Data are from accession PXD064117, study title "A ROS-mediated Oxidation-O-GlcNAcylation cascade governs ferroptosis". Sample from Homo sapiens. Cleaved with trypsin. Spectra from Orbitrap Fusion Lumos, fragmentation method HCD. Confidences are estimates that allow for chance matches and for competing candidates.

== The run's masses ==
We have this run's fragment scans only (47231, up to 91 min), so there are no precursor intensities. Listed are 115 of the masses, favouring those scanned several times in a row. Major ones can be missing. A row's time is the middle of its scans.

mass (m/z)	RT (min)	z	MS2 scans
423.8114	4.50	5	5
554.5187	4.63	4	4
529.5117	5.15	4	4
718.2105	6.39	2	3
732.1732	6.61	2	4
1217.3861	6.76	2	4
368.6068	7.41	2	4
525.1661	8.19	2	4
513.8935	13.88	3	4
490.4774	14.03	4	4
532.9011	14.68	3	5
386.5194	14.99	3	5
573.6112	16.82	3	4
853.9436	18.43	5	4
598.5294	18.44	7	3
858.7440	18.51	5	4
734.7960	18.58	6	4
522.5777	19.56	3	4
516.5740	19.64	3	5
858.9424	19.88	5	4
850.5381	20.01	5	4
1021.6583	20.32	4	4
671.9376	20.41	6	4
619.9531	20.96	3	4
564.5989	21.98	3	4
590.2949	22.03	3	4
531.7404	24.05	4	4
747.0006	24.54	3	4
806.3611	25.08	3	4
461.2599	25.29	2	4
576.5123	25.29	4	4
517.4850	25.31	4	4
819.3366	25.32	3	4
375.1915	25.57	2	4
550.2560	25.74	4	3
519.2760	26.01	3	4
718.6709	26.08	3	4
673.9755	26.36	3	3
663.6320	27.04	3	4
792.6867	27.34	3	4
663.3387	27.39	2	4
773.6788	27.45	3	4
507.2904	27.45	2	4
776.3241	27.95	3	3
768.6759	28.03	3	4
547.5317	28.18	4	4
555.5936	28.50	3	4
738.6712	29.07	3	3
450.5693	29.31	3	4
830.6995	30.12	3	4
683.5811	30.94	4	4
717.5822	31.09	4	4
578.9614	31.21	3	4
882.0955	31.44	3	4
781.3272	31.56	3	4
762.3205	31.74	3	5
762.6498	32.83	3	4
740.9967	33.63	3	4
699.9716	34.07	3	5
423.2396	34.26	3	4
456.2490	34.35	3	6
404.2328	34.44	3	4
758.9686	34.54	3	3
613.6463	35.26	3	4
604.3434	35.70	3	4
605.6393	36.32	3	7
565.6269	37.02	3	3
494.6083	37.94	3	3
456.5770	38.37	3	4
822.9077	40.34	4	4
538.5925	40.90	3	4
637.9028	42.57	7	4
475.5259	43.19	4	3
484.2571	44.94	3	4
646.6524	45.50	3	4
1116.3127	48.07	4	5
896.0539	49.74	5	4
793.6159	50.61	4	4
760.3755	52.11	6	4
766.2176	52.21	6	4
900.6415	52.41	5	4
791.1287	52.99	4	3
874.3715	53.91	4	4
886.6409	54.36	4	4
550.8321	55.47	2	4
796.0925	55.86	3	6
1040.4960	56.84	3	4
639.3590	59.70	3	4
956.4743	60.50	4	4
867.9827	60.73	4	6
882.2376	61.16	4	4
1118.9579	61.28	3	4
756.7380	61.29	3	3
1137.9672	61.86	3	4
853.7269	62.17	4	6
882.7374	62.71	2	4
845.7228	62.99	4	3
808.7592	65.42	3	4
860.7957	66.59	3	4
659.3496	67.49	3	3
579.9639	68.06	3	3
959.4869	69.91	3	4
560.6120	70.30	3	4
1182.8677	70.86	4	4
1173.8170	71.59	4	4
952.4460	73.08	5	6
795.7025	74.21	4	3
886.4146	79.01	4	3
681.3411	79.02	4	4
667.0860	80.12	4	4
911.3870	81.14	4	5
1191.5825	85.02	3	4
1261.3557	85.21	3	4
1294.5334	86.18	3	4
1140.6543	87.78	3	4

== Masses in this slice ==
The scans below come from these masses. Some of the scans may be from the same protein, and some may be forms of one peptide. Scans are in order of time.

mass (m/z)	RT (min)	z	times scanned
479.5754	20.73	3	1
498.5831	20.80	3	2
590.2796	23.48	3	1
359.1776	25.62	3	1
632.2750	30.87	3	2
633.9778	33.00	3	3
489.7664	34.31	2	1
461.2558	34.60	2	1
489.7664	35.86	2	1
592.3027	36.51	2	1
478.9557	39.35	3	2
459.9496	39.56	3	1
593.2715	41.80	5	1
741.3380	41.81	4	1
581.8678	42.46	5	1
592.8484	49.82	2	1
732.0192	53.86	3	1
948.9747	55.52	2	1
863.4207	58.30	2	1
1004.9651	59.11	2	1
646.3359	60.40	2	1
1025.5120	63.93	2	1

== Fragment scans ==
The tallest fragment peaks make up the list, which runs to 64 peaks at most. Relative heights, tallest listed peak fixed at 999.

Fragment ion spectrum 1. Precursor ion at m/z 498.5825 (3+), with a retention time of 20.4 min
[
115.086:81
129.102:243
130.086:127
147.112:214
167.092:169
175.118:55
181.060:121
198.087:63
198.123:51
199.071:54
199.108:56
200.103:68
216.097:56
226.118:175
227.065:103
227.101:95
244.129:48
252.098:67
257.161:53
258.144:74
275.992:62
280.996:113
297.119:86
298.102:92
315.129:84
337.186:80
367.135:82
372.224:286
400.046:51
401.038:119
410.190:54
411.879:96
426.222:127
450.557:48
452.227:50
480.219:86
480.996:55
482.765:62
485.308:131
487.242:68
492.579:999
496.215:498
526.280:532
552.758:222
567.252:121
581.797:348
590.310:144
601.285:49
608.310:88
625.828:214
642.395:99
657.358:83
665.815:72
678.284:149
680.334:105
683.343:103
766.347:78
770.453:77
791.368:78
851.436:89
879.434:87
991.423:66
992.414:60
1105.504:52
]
Explained peaks: 129.102 [y1-18] | 130.086 [y1-17] | 147.112 [y1] | 198.123 [internal PQ-28] | 200.103 [internal AQ] | 216.097 [a2] | 226.118 [internal PQ] | 227.065 [b2-17] | 257.161 [y2-18] | 258.144 [y2-17] | 297.119 [b3-18] | 298.102 [b3-17] | 315.129 [b3] | 367.135 [internal H[Carbamidomethyl]GD] | 372.224 [y3] | 410.190 [b7-18^2] | 426.222 [y7^2] | 452.227 [internal SLH[Carbamidomethyl]G] | 480.219 [internal LH[Carbamidomethyl]GD] | 482.765 [y8^2] | 485.308 [y4] | 492.579 [precursor-18^3] | 496.215 [b9-18^2] | 526.280 [y9^2] | 552.758 [b10-18^2] | 581.797 [y10-17^2] | 590.310 [y10^2] | 601.285 [b11-18^2] | 625.828 [y11^2] | 657.358 [y6] | 683.343 [y12^2] | 851.436 [y7] | 991.423 [b9-18] | 992.414 [b9-17]
Likeliest peptide: QDAQSLH[Carbamidomethyl]GDIPQK
Est. probability: 60%
Could also be: QDAQSLHGD[Carbamidomethyl]IPQK - 15%; something else - 25%
Too few site-determining ions to place the modification firmly.

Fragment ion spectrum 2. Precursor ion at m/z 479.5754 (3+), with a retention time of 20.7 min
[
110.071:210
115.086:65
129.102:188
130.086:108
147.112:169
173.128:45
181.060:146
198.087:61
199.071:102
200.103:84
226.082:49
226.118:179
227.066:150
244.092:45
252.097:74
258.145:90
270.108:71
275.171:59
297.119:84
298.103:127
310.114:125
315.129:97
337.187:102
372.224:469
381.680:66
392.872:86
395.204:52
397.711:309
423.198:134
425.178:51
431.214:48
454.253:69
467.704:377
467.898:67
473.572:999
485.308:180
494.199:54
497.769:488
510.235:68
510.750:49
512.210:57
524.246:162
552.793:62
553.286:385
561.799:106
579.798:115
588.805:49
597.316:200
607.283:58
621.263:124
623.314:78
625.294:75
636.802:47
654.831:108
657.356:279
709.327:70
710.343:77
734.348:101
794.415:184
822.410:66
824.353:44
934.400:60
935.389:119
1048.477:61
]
Explained peaks: 110.071 [Imm-H] | 129.102 [y1-18] | 130.086 [y1-17] | 147.112 [y1] | 200.103 [internal AQ] | 226.082 [b2-18] | 226.118 [internal PQ] | 227.066 [b2-17] | 244.092 [b2] | 258.145 [y2-17] | 275.171 [y2] | 297.119 [b3-18] | 298.103 [b3-17] | 310.114 [internal HGD] | 315.129 [b3] | 372.224 [y3] | 381.680 [b7-18^2] | 395.204 [internal SLHG] | 397.711 [y7^2] | 423.198 [internal LHGD] | 425.178 [b4-18] | 454.253 [y8^2] | 467.704 [b9-18^2] | 473.572 [precursor-18^3] | 485.308 [y4] | 497.769 [y9^2] | 512.210 [b5-18] | 524.246 [b10-18^2] | 552.793 [y10-18^2] | 553.286 [y10-17^2] | 561.799 [y10^2] | 588.805 [y11-17^2] | 597.316 [y11^2] | 625.294 [b6-18] | 636.802 [b12-18^2] | 654.831 [y12^2] | 657.356 [y6] | 794.415 [y7] | 934.400 [b9-18] | 935.389 [b9-17] | 1048.477 [b10-17]
Likeliest peptide: QDAQSLHGDIPQK
Est. probability: 99%

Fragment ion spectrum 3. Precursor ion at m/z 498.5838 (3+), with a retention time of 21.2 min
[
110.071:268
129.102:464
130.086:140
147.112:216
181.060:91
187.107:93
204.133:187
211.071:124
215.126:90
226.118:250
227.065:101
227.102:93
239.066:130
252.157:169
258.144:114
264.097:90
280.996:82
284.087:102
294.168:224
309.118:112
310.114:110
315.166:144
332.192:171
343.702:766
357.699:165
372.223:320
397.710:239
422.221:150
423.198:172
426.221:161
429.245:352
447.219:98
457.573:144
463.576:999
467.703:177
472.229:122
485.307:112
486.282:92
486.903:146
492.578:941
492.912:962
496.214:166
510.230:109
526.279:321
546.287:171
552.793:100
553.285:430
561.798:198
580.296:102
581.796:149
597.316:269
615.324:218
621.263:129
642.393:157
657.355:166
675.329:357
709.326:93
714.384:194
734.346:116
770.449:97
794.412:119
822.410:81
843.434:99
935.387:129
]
Explained peaks: no assignments
Likeliest peptide: none found

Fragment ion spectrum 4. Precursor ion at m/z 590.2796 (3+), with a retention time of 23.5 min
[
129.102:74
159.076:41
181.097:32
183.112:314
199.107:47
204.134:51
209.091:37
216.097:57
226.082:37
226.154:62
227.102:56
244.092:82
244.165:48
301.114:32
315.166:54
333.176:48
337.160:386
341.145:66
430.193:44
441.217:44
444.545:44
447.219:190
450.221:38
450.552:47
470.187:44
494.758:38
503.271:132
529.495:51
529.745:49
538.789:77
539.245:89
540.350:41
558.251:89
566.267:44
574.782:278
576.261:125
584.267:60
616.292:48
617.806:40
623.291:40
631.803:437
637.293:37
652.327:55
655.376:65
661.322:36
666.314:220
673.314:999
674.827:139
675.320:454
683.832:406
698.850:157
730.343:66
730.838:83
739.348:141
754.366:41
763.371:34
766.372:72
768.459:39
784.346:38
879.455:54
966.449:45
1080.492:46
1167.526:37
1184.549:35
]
Explained peaks: 129.102 [y1-18] | 216.097 [a2] | 226.082 [b2-18] | 226.154 [y2-18] | 244.092 [b2] | 244.165 [y2] | 470.187 [b4] | 540.350 [y5] | 655.376 [y6] | 698.850 [y12^2] | 754.366 [y13-18^2] | 763.371 [y13^2] | 768.459 [y7]
Likeliest peptide: NEEPSEEE[Carbamidomethyl]IDAPKPK
Est. probability: 15%
Could also be: NEEPSEE[Carbamidomethyl]EIDAPKPK - 15%; NEEPSE[Carbamidomethyl]EEIDAPKPK - 10%; something else - 60%
Too few site-determining ions to place the modification firmly.

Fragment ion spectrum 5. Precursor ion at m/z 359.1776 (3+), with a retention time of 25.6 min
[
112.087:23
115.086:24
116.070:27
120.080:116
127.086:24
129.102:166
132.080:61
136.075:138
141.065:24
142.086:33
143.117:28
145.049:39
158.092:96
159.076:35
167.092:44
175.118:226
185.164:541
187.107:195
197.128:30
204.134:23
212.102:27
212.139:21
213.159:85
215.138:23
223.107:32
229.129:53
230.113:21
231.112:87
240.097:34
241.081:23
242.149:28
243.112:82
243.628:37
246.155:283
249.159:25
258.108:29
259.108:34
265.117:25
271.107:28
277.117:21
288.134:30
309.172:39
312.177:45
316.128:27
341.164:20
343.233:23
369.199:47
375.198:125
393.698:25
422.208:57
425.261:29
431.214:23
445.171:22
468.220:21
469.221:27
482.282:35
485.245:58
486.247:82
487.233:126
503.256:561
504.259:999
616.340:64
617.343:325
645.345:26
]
Explained peaks: 112.087 [Imm-R-17] | 136.075 [Imm-Y] | 158.092 [y1-17] | 175.118 [y1] | 187.107 [a2] | 369.199 [y2] | 422.208 [y6-18^2] | 431.214 [y6^2] | 482.282 [y3] | 645.345 [y4]
Likeliest peptide: DVESYIH[Carbamidomethyl]R
Est. probability: 35%
Could also be: ALEEEQEAR as its M+1 isotope - 5%; something else - 60%
The evidence is split between these peptides.

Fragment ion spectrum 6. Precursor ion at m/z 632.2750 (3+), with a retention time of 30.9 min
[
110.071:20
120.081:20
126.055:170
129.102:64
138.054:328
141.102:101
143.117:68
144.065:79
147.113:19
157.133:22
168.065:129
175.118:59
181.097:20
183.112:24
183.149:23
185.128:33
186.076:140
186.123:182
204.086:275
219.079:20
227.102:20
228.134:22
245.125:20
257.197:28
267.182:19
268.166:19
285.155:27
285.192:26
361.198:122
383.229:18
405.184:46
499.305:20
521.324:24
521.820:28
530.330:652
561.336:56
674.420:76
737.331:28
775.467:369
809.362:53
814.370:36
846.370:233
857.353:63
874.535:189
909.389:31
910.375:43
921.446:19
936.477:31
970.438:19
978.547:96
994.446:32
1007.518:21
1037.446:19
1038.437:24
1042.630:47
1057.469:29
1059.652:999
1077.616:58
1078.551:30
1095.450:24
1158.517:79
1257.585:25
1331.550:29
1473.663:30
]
Explained peaks: 110.071 [Imm-H] | 138.054 [HexNAc fragment oxonium] | 144.065 [HexNAc fragment oxonium] | 168.065 [HexNAc-2H2O oxonium] | 175.118 [y1] | 186.076 [HexNAc-H2O oxonium] | 204.086 [HexNAc oxonium] | 219.079 [b2] | 361.198 [y2] | 737.331 [y12^2] | 846.370 [Y0^2] | 857.353 [y6] | 970.438 [y7] | 1057.469 [y8] | 1158.517 [y9] | 1257.585 [y10] | 1331.550 [b12] | 1473.663 [y12]
Likeliest peptide: AM[Oxidation]SEVTSLHEDDWR with O-linked sugar of composition HexNAc1 (+203.079 Da) (unlocalised)
Est. probability: 90%

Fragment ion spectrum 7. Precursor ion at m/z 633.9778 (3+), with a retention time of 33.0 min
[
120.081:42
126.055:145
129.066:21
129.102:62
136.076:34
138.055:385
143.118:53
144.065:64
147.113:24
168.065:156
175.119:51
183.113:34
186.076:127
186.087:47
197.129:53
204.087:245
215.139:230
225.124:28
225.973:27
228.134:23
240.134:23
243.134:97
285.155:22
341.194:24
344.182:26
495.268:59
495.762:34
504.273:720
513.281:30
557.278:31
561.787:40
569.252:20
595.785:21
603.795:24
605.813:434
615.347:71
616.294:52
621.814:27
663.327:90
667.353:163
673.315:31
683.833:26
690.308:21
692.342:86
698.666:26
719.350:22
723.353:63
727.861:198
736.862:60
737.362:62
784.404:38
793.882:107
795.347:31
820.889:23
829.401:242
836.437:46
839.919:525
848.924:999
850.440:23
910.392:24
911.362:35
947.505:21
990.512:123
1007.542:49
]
Explained peaks: 120.081 [Imm-F] | 138.055 [HexNAc fragment oxonium] | 144.065 [HexNAc fragment oxonium] | 168.065 [HexNAc-2H2O oxonium] | 175.119 [y1] | 186.076 [HexNAc-H2O oxonium] | 186.087 [internal AN] | 204.087 [HexNAc oxonium] | 215.139 [a2] | 225.124 [b2-18] | 243.134 [b2] | 341.194 [internal PSR] | 495.268 [y5-18] | 495.762 [y10-17^2] | 504.273 [y10^2] | 513.281 [y5] | 557.278 [b5-18] | 561.787 [y11^2] | 667.353 [y7] | 683.833 [y13-17^2] | 690.308 [b6] | 692.342 [y13^2] | 719.350 [y14-17^2] | 727.861 [y14^2] | 784.404 [y15^2] | 848.924 [Y0^2] | 990.512 [y10-17] | 1007.542 [y10]
Likeliest peptide: ELANFDPSRPGPPSGR + O-linked sugar of composition HexNAc1 (+203.079 Da) (site open)
Est. probability: 90%

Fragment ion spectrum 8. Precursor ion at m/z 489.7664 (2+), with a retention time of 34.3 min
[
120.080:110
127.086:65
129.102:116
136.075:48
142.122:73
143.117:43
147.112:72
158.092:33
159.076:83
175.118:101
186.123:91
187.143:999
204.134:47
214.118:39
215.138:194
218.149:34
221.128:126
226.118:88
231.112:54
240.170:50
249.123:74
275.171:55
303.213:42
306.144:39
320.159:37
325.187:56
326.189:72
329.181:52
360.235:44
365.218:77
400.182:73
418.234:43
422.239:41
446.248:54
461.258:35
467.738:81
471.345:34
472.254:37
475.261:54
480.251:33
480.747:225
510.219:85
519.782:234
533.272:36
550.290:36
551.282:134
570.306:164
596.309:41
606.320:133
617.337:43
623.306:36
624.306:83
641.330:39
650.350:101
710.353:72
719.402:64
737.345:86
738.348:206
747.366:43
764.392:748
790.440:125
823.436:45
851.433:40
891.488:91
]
Explained peaks: 120.080 [Imm-F] | 129.102 [y1-18] | 147.112 [y1] | 186.123 [internal NV-28] | 187.143 [a2] | 214.118 [internal NV] | 215.138 [b2] | 218.149 [y2] | 329.181 [b3] | 365.218 [y3] | 400.182 [internal NVE[Carbamidomethyl]] | 533.272 [y4-18] | 551.282 [y4] | 596.309 [b5-18] | 650.350 [y5] | 747.366 [y6-17] | 764.392 [y6]
Likeliest peptide: TINVE[Carbamidomethyl]FAK
Est. probability: 65%
Could also be: something else - 35%

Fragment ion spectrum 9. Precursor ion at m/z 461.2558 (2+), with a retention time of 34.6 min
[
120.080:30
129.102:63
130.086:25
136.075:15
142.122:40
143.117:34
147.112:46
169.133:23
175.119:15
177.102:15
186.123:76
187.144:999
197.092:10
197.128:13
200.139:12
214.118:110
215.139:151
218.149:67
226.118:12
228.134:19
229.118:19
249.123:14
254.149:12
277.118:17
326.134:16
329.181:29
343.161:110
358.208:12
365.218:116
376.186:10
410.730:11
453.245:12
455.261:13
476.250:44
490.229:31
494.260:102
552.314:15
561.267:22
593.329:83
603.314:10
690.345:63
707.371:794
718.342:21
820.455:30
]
Explained peaks: 120.080 [Imm-F] | 129.102 [y1-18] | 130.086 [y1-17] | 147.112 [y1] | 186.123 [internal NV-28] | 187.144 [a2] | 197.128 [b2-18] | 200.139 [y2-18] | 214.118 [internal NV] | 215.139 [b2] | 218.149 [y2] | 228.134 [internal IN] | 229.118 [internal VE] | 249.123 [internal EF-28] | 277.118 [internal EF] | 329.181 [b3] | 343.161 [internal NVE] | 365.218 [y3] | 376.186 [internal VEF] | 410.730 [y7^2] | 476.250 [y4-18] | 490.229 [internal NVEF] | 494.260 [y4] | 593.329 [y5] | 690.345 [y6-17] | 707.371 [y6] | 820.455 [y7]
Likeliest peptide: TINVEFAK
Est. probability: 99%

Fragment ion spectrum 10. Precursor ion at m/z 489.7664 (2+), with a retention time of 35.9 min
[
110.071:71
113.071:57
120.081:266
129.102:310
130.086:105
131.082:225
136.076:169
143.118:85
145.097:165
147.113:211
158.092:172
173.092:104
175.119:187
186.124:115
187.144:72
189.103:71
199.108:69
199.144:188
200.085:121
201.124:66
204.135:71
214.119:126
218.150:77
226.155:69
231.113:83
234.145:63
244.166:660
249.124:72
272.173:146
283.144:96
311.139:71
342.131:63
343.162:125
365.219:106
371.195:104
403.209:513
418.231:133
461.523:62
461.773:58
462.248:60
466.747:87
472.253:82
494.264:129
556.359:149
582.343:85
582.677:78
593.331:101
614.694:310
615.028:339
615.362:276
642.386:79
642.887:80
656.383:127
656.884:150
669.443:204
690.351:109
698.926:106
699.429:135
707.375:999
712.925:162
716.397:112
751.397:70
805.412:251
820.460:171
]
Compared with scan 9, this peptide measures about 57.02 Da heavier. Recurring here: scan 9's y1, y2, y3, y4, y5, y6 and y7.
Explained peaks: 120.081 [Imm-F] | 129.102 [y1-18] | 130.086 [y1-17] | 131.082 [a1] | 147.113 [y1] | 201.124 [y2-17] | 218.150 [y2] | 244.166 [a2] | 343.162 [internal NVE] | 365.219 [y3] | 494.264 [y4] | 593.331 [y5] | 690.351 [y6-17] | 707.375 [y6] | 820.460 [y7]
Likeliest peptide: [Carbamidomethyl]-TINVEFAK
Est. probability: 85%
Could also be: something else - 15%

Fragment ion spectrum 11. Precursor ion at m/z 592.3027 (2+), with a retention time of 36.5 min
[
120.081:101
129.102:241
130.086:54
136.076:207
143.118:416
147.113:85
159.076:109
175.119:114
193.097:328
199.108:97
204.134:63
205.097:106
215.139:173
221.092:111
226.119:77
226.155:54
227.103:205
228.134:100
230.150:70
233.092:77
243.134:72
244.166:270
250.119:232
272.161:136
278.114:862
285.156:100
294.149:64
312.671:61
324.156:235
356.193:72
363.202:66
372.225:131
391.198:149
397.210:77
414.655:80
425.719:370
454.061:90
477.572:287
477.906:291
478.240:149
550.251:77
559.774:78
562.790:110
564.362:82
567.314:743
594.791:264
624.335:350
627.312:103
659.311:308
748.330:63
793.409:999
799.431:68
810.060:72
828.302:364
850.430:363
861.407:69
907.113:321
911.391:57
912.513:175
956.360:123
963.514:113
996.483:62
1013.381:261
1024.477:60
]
Explained peaks: 129.102 [y1-18] | 130.086 [y1-17] | 136.076 [Imm-Y] | 147.113 [y1] | 193.097 [a1] | 221.092 [b1] | 226.155 [y2-18] | 244.166 [y2] | 250.119 [a2] | 278.114 [b2] | 324.156 [internal PEP] | 363.202 [a3] | 391.198 [b3] | 397.210 [y7^2] | 550.251 [internal PEPPE] | 567.314 [y5] | 793.409 [y7] | 963.514 [y9]
Likeliest peptide: [Carbamidomethyl]-YGIPEPPEPK
Est. probability: 80%
Could also be: something else - 20%

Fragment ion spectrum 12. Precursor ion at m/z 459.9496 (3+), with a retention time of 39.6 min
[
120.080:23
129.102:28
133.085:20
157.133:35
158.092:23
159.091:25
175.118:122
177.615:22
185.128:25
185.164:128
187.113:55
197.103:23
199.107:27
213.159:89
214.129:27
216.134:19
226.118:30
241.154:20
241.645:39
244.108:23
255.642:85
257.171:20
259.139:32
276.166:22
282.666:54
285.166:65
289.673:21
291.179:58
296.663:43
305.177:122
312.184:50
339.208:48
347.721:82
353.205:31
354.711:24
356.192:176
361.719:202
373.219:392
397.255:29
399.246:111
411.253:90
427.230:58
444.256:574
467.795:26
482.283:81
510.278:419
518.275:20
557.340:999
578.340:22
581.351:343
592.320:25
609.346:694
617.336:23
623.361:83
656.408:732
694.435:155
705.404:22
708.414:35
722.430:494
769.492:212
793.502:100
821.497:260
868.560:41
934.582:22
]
Explained peaks: 157.133 [internal LA-28] | 158.092 [y1-17] | 175.118 [y1] | 185.128 [internal LA] | 185.164 [internal VL-28] | 187.113 [y3^2] | 197.103 [b2-17] | 199.107 [internal PT] | 213.159 [internal VL] | 214.129 [b2] | 226.118 [internal PQ] | 255.642 [b5^2] | 257.171 [a3] | 259.139 [y2-17] | 276.166 [y2] | 285.166 [b3] | 296.663 [b6-17^2] | 305.177 [b6^2] | 353.205 [b7-17^2] | 356.192 [y3-17] | 361.719 [b7^2] | 373.219 [y3] | 411.253 [b8^2] | 427.230 [y4-17] | 444.256 [y4] | 467.795 [b9^2] | 482.283 [a5] | 510.278 [b5] | 557.340 [y5] | 581.351 [a6] | 592.320 [b6-17] | 609.346 [b6] | 656.408 [y6] | 694.435 [a7] | 705.404 [b7-17] | 722.430 [b7] | 769.492 [y7] | 793.502 [a8] | 821.497 [b8] | 868.560 [y8] | 934.582 [b9]
Likeliest peptide: GRAPQVLVLAPTR
Est. probability: 99%

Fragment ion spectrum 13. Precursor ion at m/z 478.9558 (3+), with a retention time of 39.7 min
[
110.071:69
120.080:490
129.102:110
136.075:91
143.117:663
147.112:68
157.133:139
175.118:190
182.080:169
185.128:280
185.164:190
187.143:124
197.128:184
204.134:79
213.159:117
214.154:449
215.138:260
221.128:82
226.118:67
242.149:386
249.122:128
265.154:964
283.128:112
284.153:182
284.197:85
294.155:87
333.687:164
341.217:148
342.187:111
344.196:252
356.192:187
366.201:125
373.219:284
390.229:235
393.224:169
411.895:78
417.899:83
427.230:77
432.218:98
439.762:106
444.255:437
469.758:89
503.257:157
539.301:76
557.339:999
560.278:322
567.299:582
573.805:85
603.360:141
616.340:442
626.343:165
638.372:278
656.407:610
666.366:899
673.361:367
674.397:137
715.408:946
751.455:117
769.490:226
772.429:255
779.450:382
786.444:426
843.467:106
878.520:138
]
Against scan 12, this peptide measures about 57.02 Da heavier. Recurring here: scan 12's y1, y3, y4, y5, y6 and y7. Shifted by that mass, divided by the ion's charge: that scan's b3 to 342.187, b5 to 567.299, b5^2 to 284.153, b6 to 666.366, b6^2 to 333.687.
Explained peaks: 175.118 [y1] | 284.153 [b5^2] | 284.197 [internal VLA] | 333.687 [b6^2] | 341.217 [internal QVL] | 342.187 [b3] | 356.192 [y3-17] | 373.219 [y3] | 390.229 [b7^2] | 427.230 [y4-17] | 439.762 [b8^2] | 444.255 [y4] | 539.301 [a5] | 557.339 [y5] | 567.299 [b5] | 638.372 [a6] | 656.407 [y6] | 666.366 [b6] | 751.455 [a7] | 769.490 [y7] | 779.450 [b7] | 878.520 [b8]
Likeliest peptide: [Carbamidomethyl]-GRAPQVLVLAPTR
Est. probability: 55%
Could also be: something else - 45%

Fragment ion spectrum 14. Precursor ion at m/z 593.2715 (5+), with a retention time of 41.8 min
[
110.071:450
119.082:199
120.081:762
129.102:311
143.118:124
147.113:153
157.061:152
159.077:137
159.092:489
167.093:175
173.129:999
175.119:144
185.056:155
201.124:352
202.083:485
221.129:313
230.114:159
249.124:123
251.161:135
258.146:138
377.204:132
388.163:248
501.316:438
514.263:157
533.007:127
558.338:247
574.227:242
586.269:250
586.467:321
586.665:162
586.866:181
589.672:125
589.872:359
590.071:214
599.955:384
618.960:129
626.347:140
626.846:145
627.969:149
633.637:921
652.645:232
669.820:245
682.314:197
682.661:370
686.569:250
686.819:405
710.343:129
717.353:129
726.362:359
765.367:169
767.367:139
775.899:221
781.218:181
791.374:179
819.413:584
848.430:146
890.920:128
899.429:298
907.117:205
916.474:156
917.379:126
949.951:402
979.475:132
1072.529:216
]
Explained peaks: 110.071 [Imm-H] | 120.081 [Imm-F] | 129.102 [y1-18] | 147.113 [y1] | 159.092 [Imm-W] | 185.056 [b2-17] | 202.083 [b2] | 249.124 [y4-17^2] | 258.146 [y2-18] | 377.204 [y3] | 388.163 [b3] | 514.263 [y4] | 574.227 [b4] | 589.672 [precursor-18^5] | 589.872 [precursor-17^5] | 590.071 [precursor-17^5 iso1] | 599.955 [y15^3] | 633.637 [y16^3] | 669.820 [y11^2] | 682.661 [y17^3] | 717.353 [y12-18^2] | 726.362 [y12^2] | 765.367 [y6] | 775.899 [y13^2] | 819.413 [y14^2] | 890.920 [y15-17^2] | 899.429 [y15^2] | 917.379 [b8] | 949.951 [y16^2] | 1072.529 [y9]
Likeliest peptide: SNWE[Carbamidomethyl]AGNTFTC[Carbamidomethyl]SVLHEGLHNHHTEK
Est. probability: 90%

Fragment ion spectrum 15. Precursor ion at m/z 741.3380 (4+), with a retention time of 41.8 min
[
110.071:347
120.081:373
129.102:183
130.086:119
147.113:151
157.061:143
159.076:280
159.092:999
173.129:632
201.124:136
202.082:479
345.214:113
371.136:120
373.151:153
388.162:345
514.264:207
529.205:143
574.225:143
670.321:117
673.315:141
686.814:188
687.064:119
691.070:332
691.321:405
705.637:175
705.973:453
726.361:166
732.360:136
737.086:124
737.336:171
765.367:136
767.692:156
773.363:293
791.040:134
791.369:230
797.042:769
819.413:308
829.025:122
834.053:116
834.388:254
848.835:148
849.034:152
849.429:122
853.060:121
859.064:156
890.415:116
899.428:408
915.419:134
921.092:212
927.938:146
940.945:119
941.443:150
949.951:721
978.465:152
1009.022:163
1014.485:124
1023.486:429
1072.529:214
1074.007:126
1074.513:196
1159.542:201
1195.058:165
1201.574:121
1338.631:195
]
The same neutral mass as scan 14, at another charge and at about the same time. The peaks in common include that scan's y1, y4, y6, y9, y12^2, y14^2, y15^2 and y16^2.
Explained peaks: 110.071 [Imm-H] | 120.081 [Imm-F] | 129.102 [y1-18] | 130.086 [y1-17] | 147.113 [y1] | 159.092 [Imm-W] | 202.082 [b2] | 371.136 [b3-17] | 373.151 [internal WE[Carbamidomethyl]] | 388.162 [b3] | 514.264 [y4] | 574.225 [b4] | 691.070 [y23^4] | 691.321 [y23^4 iso1] | 726.361 [y12^2] | 737.086 [precursor-17^4] | 737.336 [precursor-17^4 iso1] | 765.367 [y6] | 773.363 [y20^3] | 797.042 [y21^3] | 819.413 [y14^2] | 859.064 [y22^3] | 890.415 [y15-18^2] | 899.428 [y15^2] | 921.092 [y23^3] | 940.945 [y16-18^2] | 941.443 [y16-17^2] | 949.951 [y16^2] | 1014.485 [y17-18^2] | 1023.486 [y17^2] | 1072.529 [y9] | 1074.007 [y18^2] | 1074.513 [y18^2 iso1] | 1159.542 [y20^2] | 1195.058 [y21^2] | 1201.574 [y10] | 1338.631 [y11]
Likeliest peptide: SNWE[Carbamidomethyl]AGNTFTC[Carbamidomethyl]SVLHEGLHNHHTEK
Est. probability: 90%

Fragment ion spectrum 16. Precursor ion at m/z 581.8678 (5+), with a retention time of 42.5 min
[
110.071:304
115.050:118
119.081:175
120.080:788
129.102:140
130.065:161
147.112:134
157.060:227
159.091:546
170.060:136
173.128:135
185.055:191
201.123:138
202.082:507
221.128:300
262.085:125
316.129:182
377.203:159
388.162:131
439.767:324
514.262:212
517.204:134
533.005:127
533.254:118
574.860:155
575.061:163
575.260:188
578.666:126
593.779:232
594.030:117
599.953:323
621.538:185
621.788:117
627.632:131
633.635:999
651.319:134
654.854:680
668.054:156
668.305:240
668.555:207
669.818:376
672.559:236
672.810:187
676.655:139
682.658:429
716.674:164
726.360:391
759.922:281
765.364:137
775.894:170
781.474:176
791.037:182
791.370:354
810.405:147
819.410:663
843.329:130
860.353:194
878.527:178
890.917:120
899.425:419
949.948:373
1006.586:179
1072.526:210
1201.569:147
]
Against scan 14, this peptide measures about 57.02 Da lighter. Shared peaks include that scan's y12^2, y13^2, y14^2, y15^2, y15^3, y16^2, y16^3 and y17^3. Shifted by that mass: scan 14's b4 to 517.204, b8 to 860.353.
Explained peaks: 110.071 [Imm-H] | 120.080 [Imm-F] | 129.102 [y1-18] | 147.112 [y1] | 159.091 [Imm-W] | 185.055 [b2-17] | 202.082 [b2] | 262.085 [internal TC[Carbamidomethyl]] | 316.129 [internal WE] | 377.203 [y3] | 388.162 [b3] | 514.262 [y4] | 517.204 [b4] | 599.953 [y15^3] | 633.635 [y16^3] | 651.319 [y5] | 669.818 [y11^2] | 682.658 [y17^3] | 726.360 [y12^2] | 765.364 [y6] | 775.894 [y13^2] | 810.405 [y14-18^2] | 819.410 [y14^2] | 843.329 [b8-17] | 860.353 [b8] | 890.917 [y15-17^2] | 899.425 [y15^2] | 949.948 [y16^2] | 1072.526 [y9] | 1201.569 [y10]
Likeliest peptide: SNWEAGNTFTC[Carbamidomethyl]SVLHEGLHNHHTEK
Est. probability: 99%

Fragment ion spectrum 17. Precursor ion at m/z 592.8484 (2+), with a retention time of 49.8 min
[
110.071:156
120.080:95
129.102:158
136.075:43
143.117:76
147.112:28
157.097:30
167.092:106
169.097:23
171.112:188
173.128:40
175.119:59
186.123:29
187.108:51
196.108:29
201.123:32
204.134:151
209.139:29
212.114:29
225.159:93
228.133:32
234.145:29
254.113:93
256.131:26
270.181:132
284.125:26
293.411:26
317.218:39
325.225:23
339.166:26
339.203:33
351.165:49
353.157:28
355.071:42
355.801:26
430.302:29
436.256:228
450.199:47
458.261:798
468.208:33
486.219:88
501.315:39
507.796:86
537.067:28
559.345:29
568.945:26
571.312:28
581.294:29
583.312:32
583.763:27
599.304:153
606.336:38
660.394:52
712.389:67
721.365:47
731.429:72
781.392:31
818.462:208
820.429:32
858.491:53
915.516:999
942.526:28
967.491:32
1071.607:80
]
Explained peaks: no assignments
Likeliest peptide: not identified

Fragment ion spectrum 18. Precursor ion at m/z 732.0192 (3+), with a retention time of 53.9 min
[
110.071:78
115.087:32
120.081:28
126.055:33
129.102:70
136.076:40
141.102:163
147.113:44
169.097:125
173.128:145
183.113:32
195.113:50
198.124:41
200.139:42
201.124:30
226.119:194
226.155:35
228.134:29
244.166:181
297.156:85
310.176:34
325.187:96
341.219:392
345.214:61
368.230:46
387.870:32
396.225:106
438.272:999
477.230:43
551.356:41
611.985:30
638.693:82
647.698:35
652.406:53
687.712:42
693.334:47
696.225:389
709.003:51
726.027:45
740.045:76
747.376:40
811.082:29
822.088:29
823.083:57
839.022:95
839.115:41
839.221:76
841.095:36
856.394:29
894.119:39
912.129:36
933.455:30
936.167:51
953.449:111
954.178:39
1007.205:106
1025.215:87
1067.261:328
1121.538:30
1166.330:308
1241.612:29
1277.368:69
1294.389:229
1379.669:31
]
Explained peaks: no assignments
Likeliest peptide: unidentified

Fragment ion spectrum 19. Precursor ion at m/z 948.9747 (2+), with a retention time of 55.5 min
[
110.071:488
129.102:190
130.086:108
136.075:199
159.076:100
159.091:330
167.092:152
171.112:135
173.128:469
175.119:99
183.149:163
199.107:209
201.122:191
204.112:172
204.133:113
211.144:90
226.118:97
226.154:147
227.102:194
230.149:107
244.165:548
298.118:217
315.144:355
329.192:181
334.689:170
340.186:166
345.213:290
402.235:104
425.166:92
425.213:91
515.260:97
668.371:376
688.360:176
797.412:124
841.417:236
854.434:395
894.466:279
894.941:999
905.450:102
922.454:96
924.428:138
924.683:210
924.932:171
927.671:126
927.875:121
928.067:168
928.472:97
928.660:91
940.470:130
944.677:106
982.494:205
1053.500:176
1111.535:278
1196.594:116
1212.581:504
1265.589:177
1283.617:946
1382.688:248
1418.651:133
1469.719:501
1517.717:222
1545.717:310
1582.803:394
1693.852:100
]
Explained peaks: 159.091 [Imm-W] | 175.119 [y1] | 298.118 [b2-17] | 315.144 [b2] | 329.192 [y3] | 515.260 [b4] | 854.434 [y7] | 982.494 [y8] | 1111.535 [y9] | 1212.581 [y10] | 1283.617 [y11] | 1382.688 [y12] | 1469.719 [y13] | 1582.803 [y14]
Likeliest peptide: WQLSVATEQPE[Carbamidomethyl]LEGPR
Est. probability: 45%
Could also be: WQLSVATEQPELE[Carbamidomethyl]GPR - 25%; something else - 30%
Too few site-determining ions to place the modification firmly.

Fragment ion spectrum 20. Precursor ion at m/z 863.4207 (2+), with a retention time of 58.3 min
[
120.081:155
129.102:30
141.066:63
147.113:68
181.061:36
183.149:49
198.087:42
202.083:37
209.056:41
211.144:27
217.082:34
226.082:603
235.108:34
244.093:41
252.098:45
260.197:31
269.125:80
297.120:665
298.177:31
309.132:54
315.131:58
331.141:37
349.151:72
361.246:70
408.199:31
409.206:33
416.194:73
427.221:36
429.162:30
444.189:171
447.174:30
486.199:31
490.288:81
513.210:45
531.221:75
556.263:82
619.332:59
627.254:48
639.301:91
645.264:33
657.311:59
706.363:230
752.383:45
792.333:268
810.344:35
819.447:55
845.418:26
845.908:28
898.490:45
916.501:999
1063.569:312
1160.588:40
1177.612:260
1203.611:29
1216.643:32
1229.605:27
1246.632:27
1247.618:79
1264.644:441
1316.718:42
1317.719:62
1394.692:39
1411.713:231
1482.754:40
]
Explained peaks: 120.081 [Imm-F] | 129.102 [y1-18] | 147.113 [y1] | 183.149 [internal PI-28] | 202.083 [internal SN] | 211.144 [internal PI] | 217.082 [internal SE] | 226.082 [b2-18] | 235.108 [internal FS] | 244.093 [b2] | 260.197 [y2] | 297.120 [b3-18] | 298.177 [internal PIS] | 315.131 [b3] | 331.141 [internal FSN-18] | 349.151 [internal FSN] | 361.246 [y3] | 427.221 [internal PISE] | 444.189 [b4-18] | 447.174 [internal SEET] | 490.288 [y4] | 531.221 [b5-18] | 556.263 [internal PISEE] | 619.332 [y5] | 645.264 [b6-18] | 657.311 [internal PISEET] | 706.363 [y6] | 792.333 [b7-18] | 810.344 [b7] | 819.447 [y7] | 898.490 [y8-18] | 916.501 [y8] | 1063.569 [y9] | 1160.588 [y10-17] | 1177.612 [y10] | 1246.632 [y11-18] | 1247.618 [y11-17] | 1264.644 [y11] | 1394.692 [y12-17] | 1411.713 [y12] | 1482.754 [y13]
Likeliest peptide: E[Carbamidomethyl]GAFSNFPISEETIK
Est. probability: 70%
Could also be: something else - 30%

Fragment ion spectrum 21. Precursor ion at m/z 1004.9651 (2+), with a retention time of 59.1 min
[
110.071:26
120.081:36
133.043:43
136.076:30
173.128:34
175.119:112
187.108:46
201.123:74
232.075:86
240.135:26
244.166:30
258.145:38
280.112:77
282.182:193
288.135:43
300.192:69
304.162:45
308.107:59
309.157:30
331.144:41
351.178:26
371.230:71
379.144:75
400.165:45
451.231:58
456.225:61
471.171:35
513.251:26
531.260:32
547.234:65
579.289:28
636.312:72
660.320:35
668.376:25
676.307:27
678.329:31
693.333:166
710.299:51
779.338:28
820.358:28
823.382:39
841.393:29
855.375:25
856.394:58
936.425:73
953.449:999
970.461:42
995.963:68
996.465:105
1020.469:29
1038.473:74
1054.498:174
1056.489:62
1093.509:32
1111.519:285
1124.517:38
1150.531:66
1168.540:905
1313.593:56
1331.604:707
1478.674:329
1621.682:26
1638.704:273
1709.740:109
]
Explained peaks: 120.081 [Imm-F] | 133.043 [Imm-C(cam)] | 136.076 [Imm-Y] | 173.128 [a2] | 175.119 [y1] | 187.108 [internal SV] | 201.123 [b2] | 232.075 [internal AC[Carbamidomethyl]] | 240.135 [internal SVA-18] | 258.145 [internal SVA] | 280.112 [internal C[Carbamidomethyl]F-28] | 282.182 [b3-18] | 300.192 [b3] | 304.162 [y2] | 308.107 [internal C[Carbamidomethyl]F] | 331.144 [internal VAC[Carbamidomethyl]] | 371.230 [b4] | 379.144 [internal AC[Carbamidomethyl]F] | 451.231 [y3] | 471.171 [internal C[Carbamidomethyl]FY] | 513.251 [b5-18] | 531.260 [b5] | 579.289 [y4] | 636.312 [y5] | 660.320 [b6-18] | 676.307 [y6-17] | 678.329 [b6] | 693.333 [y6] | 823.382 [b7-18] | 841.393 [b7] | 855.375 [y15^2] | 856.394 [y7] | 936.425 [y8-17] | 953.449 [y8] | 995.963 [precursor-18^2] | 996.465 [precursor-18^2 iso1] | 1038.473 [b10-18] | 1054.498 [y9] | 1056.489 [b10] | 1093.509 [y10-18] | 1111.519 [y10] | 1150.531 [y11-18] | 1168.540 [y11] | 1313.593 [y12-18] | 1331.604 [y12] | 1478.674 [y13] | 1621.682 [y14-17] | 1638.704 [y14] | 1709.740 [y15]
Likeliest peptide: LSVAC[Carbamidomethyl]FYGGTPYGGQFER
Est. probability: 99%

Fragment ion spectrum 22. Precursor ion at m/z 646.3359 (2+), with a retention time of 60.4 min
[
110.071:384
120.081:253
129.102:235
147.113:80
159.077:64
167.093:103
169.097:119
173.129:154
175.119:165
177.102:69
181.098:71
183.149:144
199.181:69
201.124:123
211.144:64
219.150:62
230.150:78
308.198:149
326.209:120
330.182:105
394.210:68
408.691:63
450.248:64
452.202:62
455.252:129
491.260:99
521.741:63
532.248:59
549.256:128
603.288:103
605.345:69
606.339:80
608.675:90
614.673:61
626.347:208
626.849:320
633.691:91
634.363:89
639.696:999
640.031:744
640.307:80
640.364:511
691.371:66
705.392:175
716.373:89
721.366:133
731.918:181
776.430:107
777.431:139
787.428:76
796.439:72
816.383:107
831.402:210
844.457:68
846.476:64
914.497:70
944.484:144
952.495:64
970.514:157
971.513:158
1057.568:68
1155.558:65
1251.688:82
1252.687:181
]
Explained peaks: 120.081 [Imm-F] | 175.119 [y1] | 330.182 [b3-18] | 532.248 [y4] | 603.288 [y5] | 716.373 [y6] | 831.402 [y7] | 944.484 [y8] | 1057.568 [y9]
Likeliest peptide: FSLIDLAGNE[Carbamidomethyl]R
Est. probability: 40%
Could also be: something else - 60%

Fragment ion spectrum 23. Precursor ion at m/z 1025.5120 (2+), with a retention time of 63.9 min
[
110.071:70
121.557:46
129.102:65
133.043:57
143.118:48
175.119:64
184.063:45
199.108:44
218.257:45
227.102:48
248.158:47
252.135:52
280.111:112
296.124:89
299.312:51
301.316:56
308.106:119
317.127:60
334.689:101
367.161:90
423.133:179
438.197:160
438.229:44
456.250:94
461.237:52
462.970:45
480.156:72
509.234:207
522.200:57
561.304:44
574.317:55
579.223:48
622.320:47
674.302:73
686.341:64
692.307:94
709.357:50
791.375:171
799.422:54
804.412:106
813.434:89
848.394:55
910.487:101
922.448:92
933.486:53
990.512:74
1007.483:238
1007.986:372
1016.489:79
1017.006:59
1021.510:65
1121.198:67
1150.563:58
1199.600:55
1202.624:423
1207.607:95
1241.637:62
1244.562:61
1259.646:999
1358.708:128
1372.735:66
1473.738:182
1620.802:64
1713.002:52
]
Explained peaks: 129.102 [y1-18] | 133.043 [Imm-C(cam)] | 143.118 [a2] | 317.127 [internal GVC[Carbamidomethyl]] | 423.133 [internal C[Carbamidomethyl]FD] | 461.237 [y3] | 522.200 [internal VC[Carbamidomethyl]FD] | 574.317 [y4] | 674.302 [b6-18] | 686.341 [y5-17] | 692.307 [b6] | 791.375 [b7] | 804.412 [y6] | 990.512 [y8] | 1016.489 [precursor-18^2] | 1017.006 [precursor-17^2] | 1241.637 [y11-18] | 1259.646 [y11] | 1358.708 [y12] | 1473.738 [y13] | 1620.802 [y14]
Likeliest peptide: LGVC[Carbamidomethyl]FDVPTASVTEIQE[Carbamidomethyl]K
Est. probability: 40%
Could also be: something else - 60%

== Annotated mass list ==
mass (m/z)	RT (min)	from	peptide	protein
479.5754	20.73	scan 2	QDAQSLHGDIPQK	DDX21
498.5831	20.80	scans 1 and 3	QDAQSLH[Carbamidomethyl]GDIPQK (uncertain)	DDX21, if the peptide is right
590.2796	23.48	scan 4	NEEPSEEE[Carbamidomethyl]IDAPKPK (only a guess)	DDX21, if the peptide is right
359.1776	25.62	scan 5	DVESYIH[Carbamidomethyl]R (only a guess)	DDX21 (or a close relative), if the peptide is right
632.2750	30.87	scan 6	AM[Oxidation]SEVTSLHEDDWR plus O-linked sugar of composition HexNAc1 (+203.079 Da), site not determined	LSR
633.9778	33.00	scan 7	ELANFDPSRPGPPSGR + O-linked sugar of composition HexNAc1 (+203.079 Da) (site open)	LSR
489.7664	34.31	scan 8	TINVE[Carbamidomethyl]FAK (uncertain)	RBM10, if the peptide is right
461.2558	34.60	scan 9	TINVEFAK	RBM10
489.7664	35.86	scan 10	[Carbamidomethyl]-TINVEFAK	RBM10
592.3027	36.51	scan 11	[Carbamidomethyl]-YGIPEPPEPK (uncertain)	RBM10 (or a close relative), if the peptide is right
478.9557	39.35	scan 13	[Carbamidomethyl]-GRAPQVLVLAPTR (uncertain)	DDX21, if the peptide is right
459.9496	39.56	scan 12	GRAPQVLVLAPTR	DDX21
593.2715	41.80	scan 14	SNWE[Carbamidomethyl]AGNTFTC[Carbamidomethyl]SVLHEGLHNHHTEK	-
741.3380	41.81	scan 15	SNWE[Carbamidomethyl]AGNTFTC[Carbamidomethyl]SVLHEGLHNHHTEK	-
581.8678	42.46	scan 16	SNWEAGNTFTC[Carbamidomethyl]SVLHEGLHNHHTEK	-
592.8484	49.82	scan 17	unknown	-
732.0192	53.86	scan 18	unknown	-
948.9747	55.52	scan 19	WQLSVATEQPE[Carbamidomethyl]LEGPR (only a guess)	DDX21, if the peptide is right
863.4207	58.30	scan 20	E[Carbamidomethyl]GAFSNFPISEETIK (uncertain)	DDX21 (or a close relative), if the peptide is right
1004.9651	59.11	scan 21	LSVAC[Carbamidomethyl]FYGGTPYGGQFER	DDX21
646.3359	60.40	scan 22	FSLIDLAGNE[Carbamidomethyl]R (only a guess)	KIF2A, if the peptide is right
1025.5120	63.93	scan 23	LGVC[Carbamidomethyl]FDVPTASVTEIQE[Carbamidomethyl]K (only a guess)	DDX21, if the peptide is right

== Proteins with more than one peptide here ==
- Scans 2, 12 and 21: 3 peptides of Nucleolar RNA helicase 2 (DDX21, Q9NR30). These scans cover residues 258-270, 287-304 and 462-474 of its 783 residues. Scans 1, 4, 5, 13, 19, 20 and 23 may belong here too.
- Scans 6 and 7: 2 peptides of Lipolysis-stimulated lipoprotein receptor (LSR, Q86X29). These scans cover residues 411-426 and 430-443 of its 649 residues.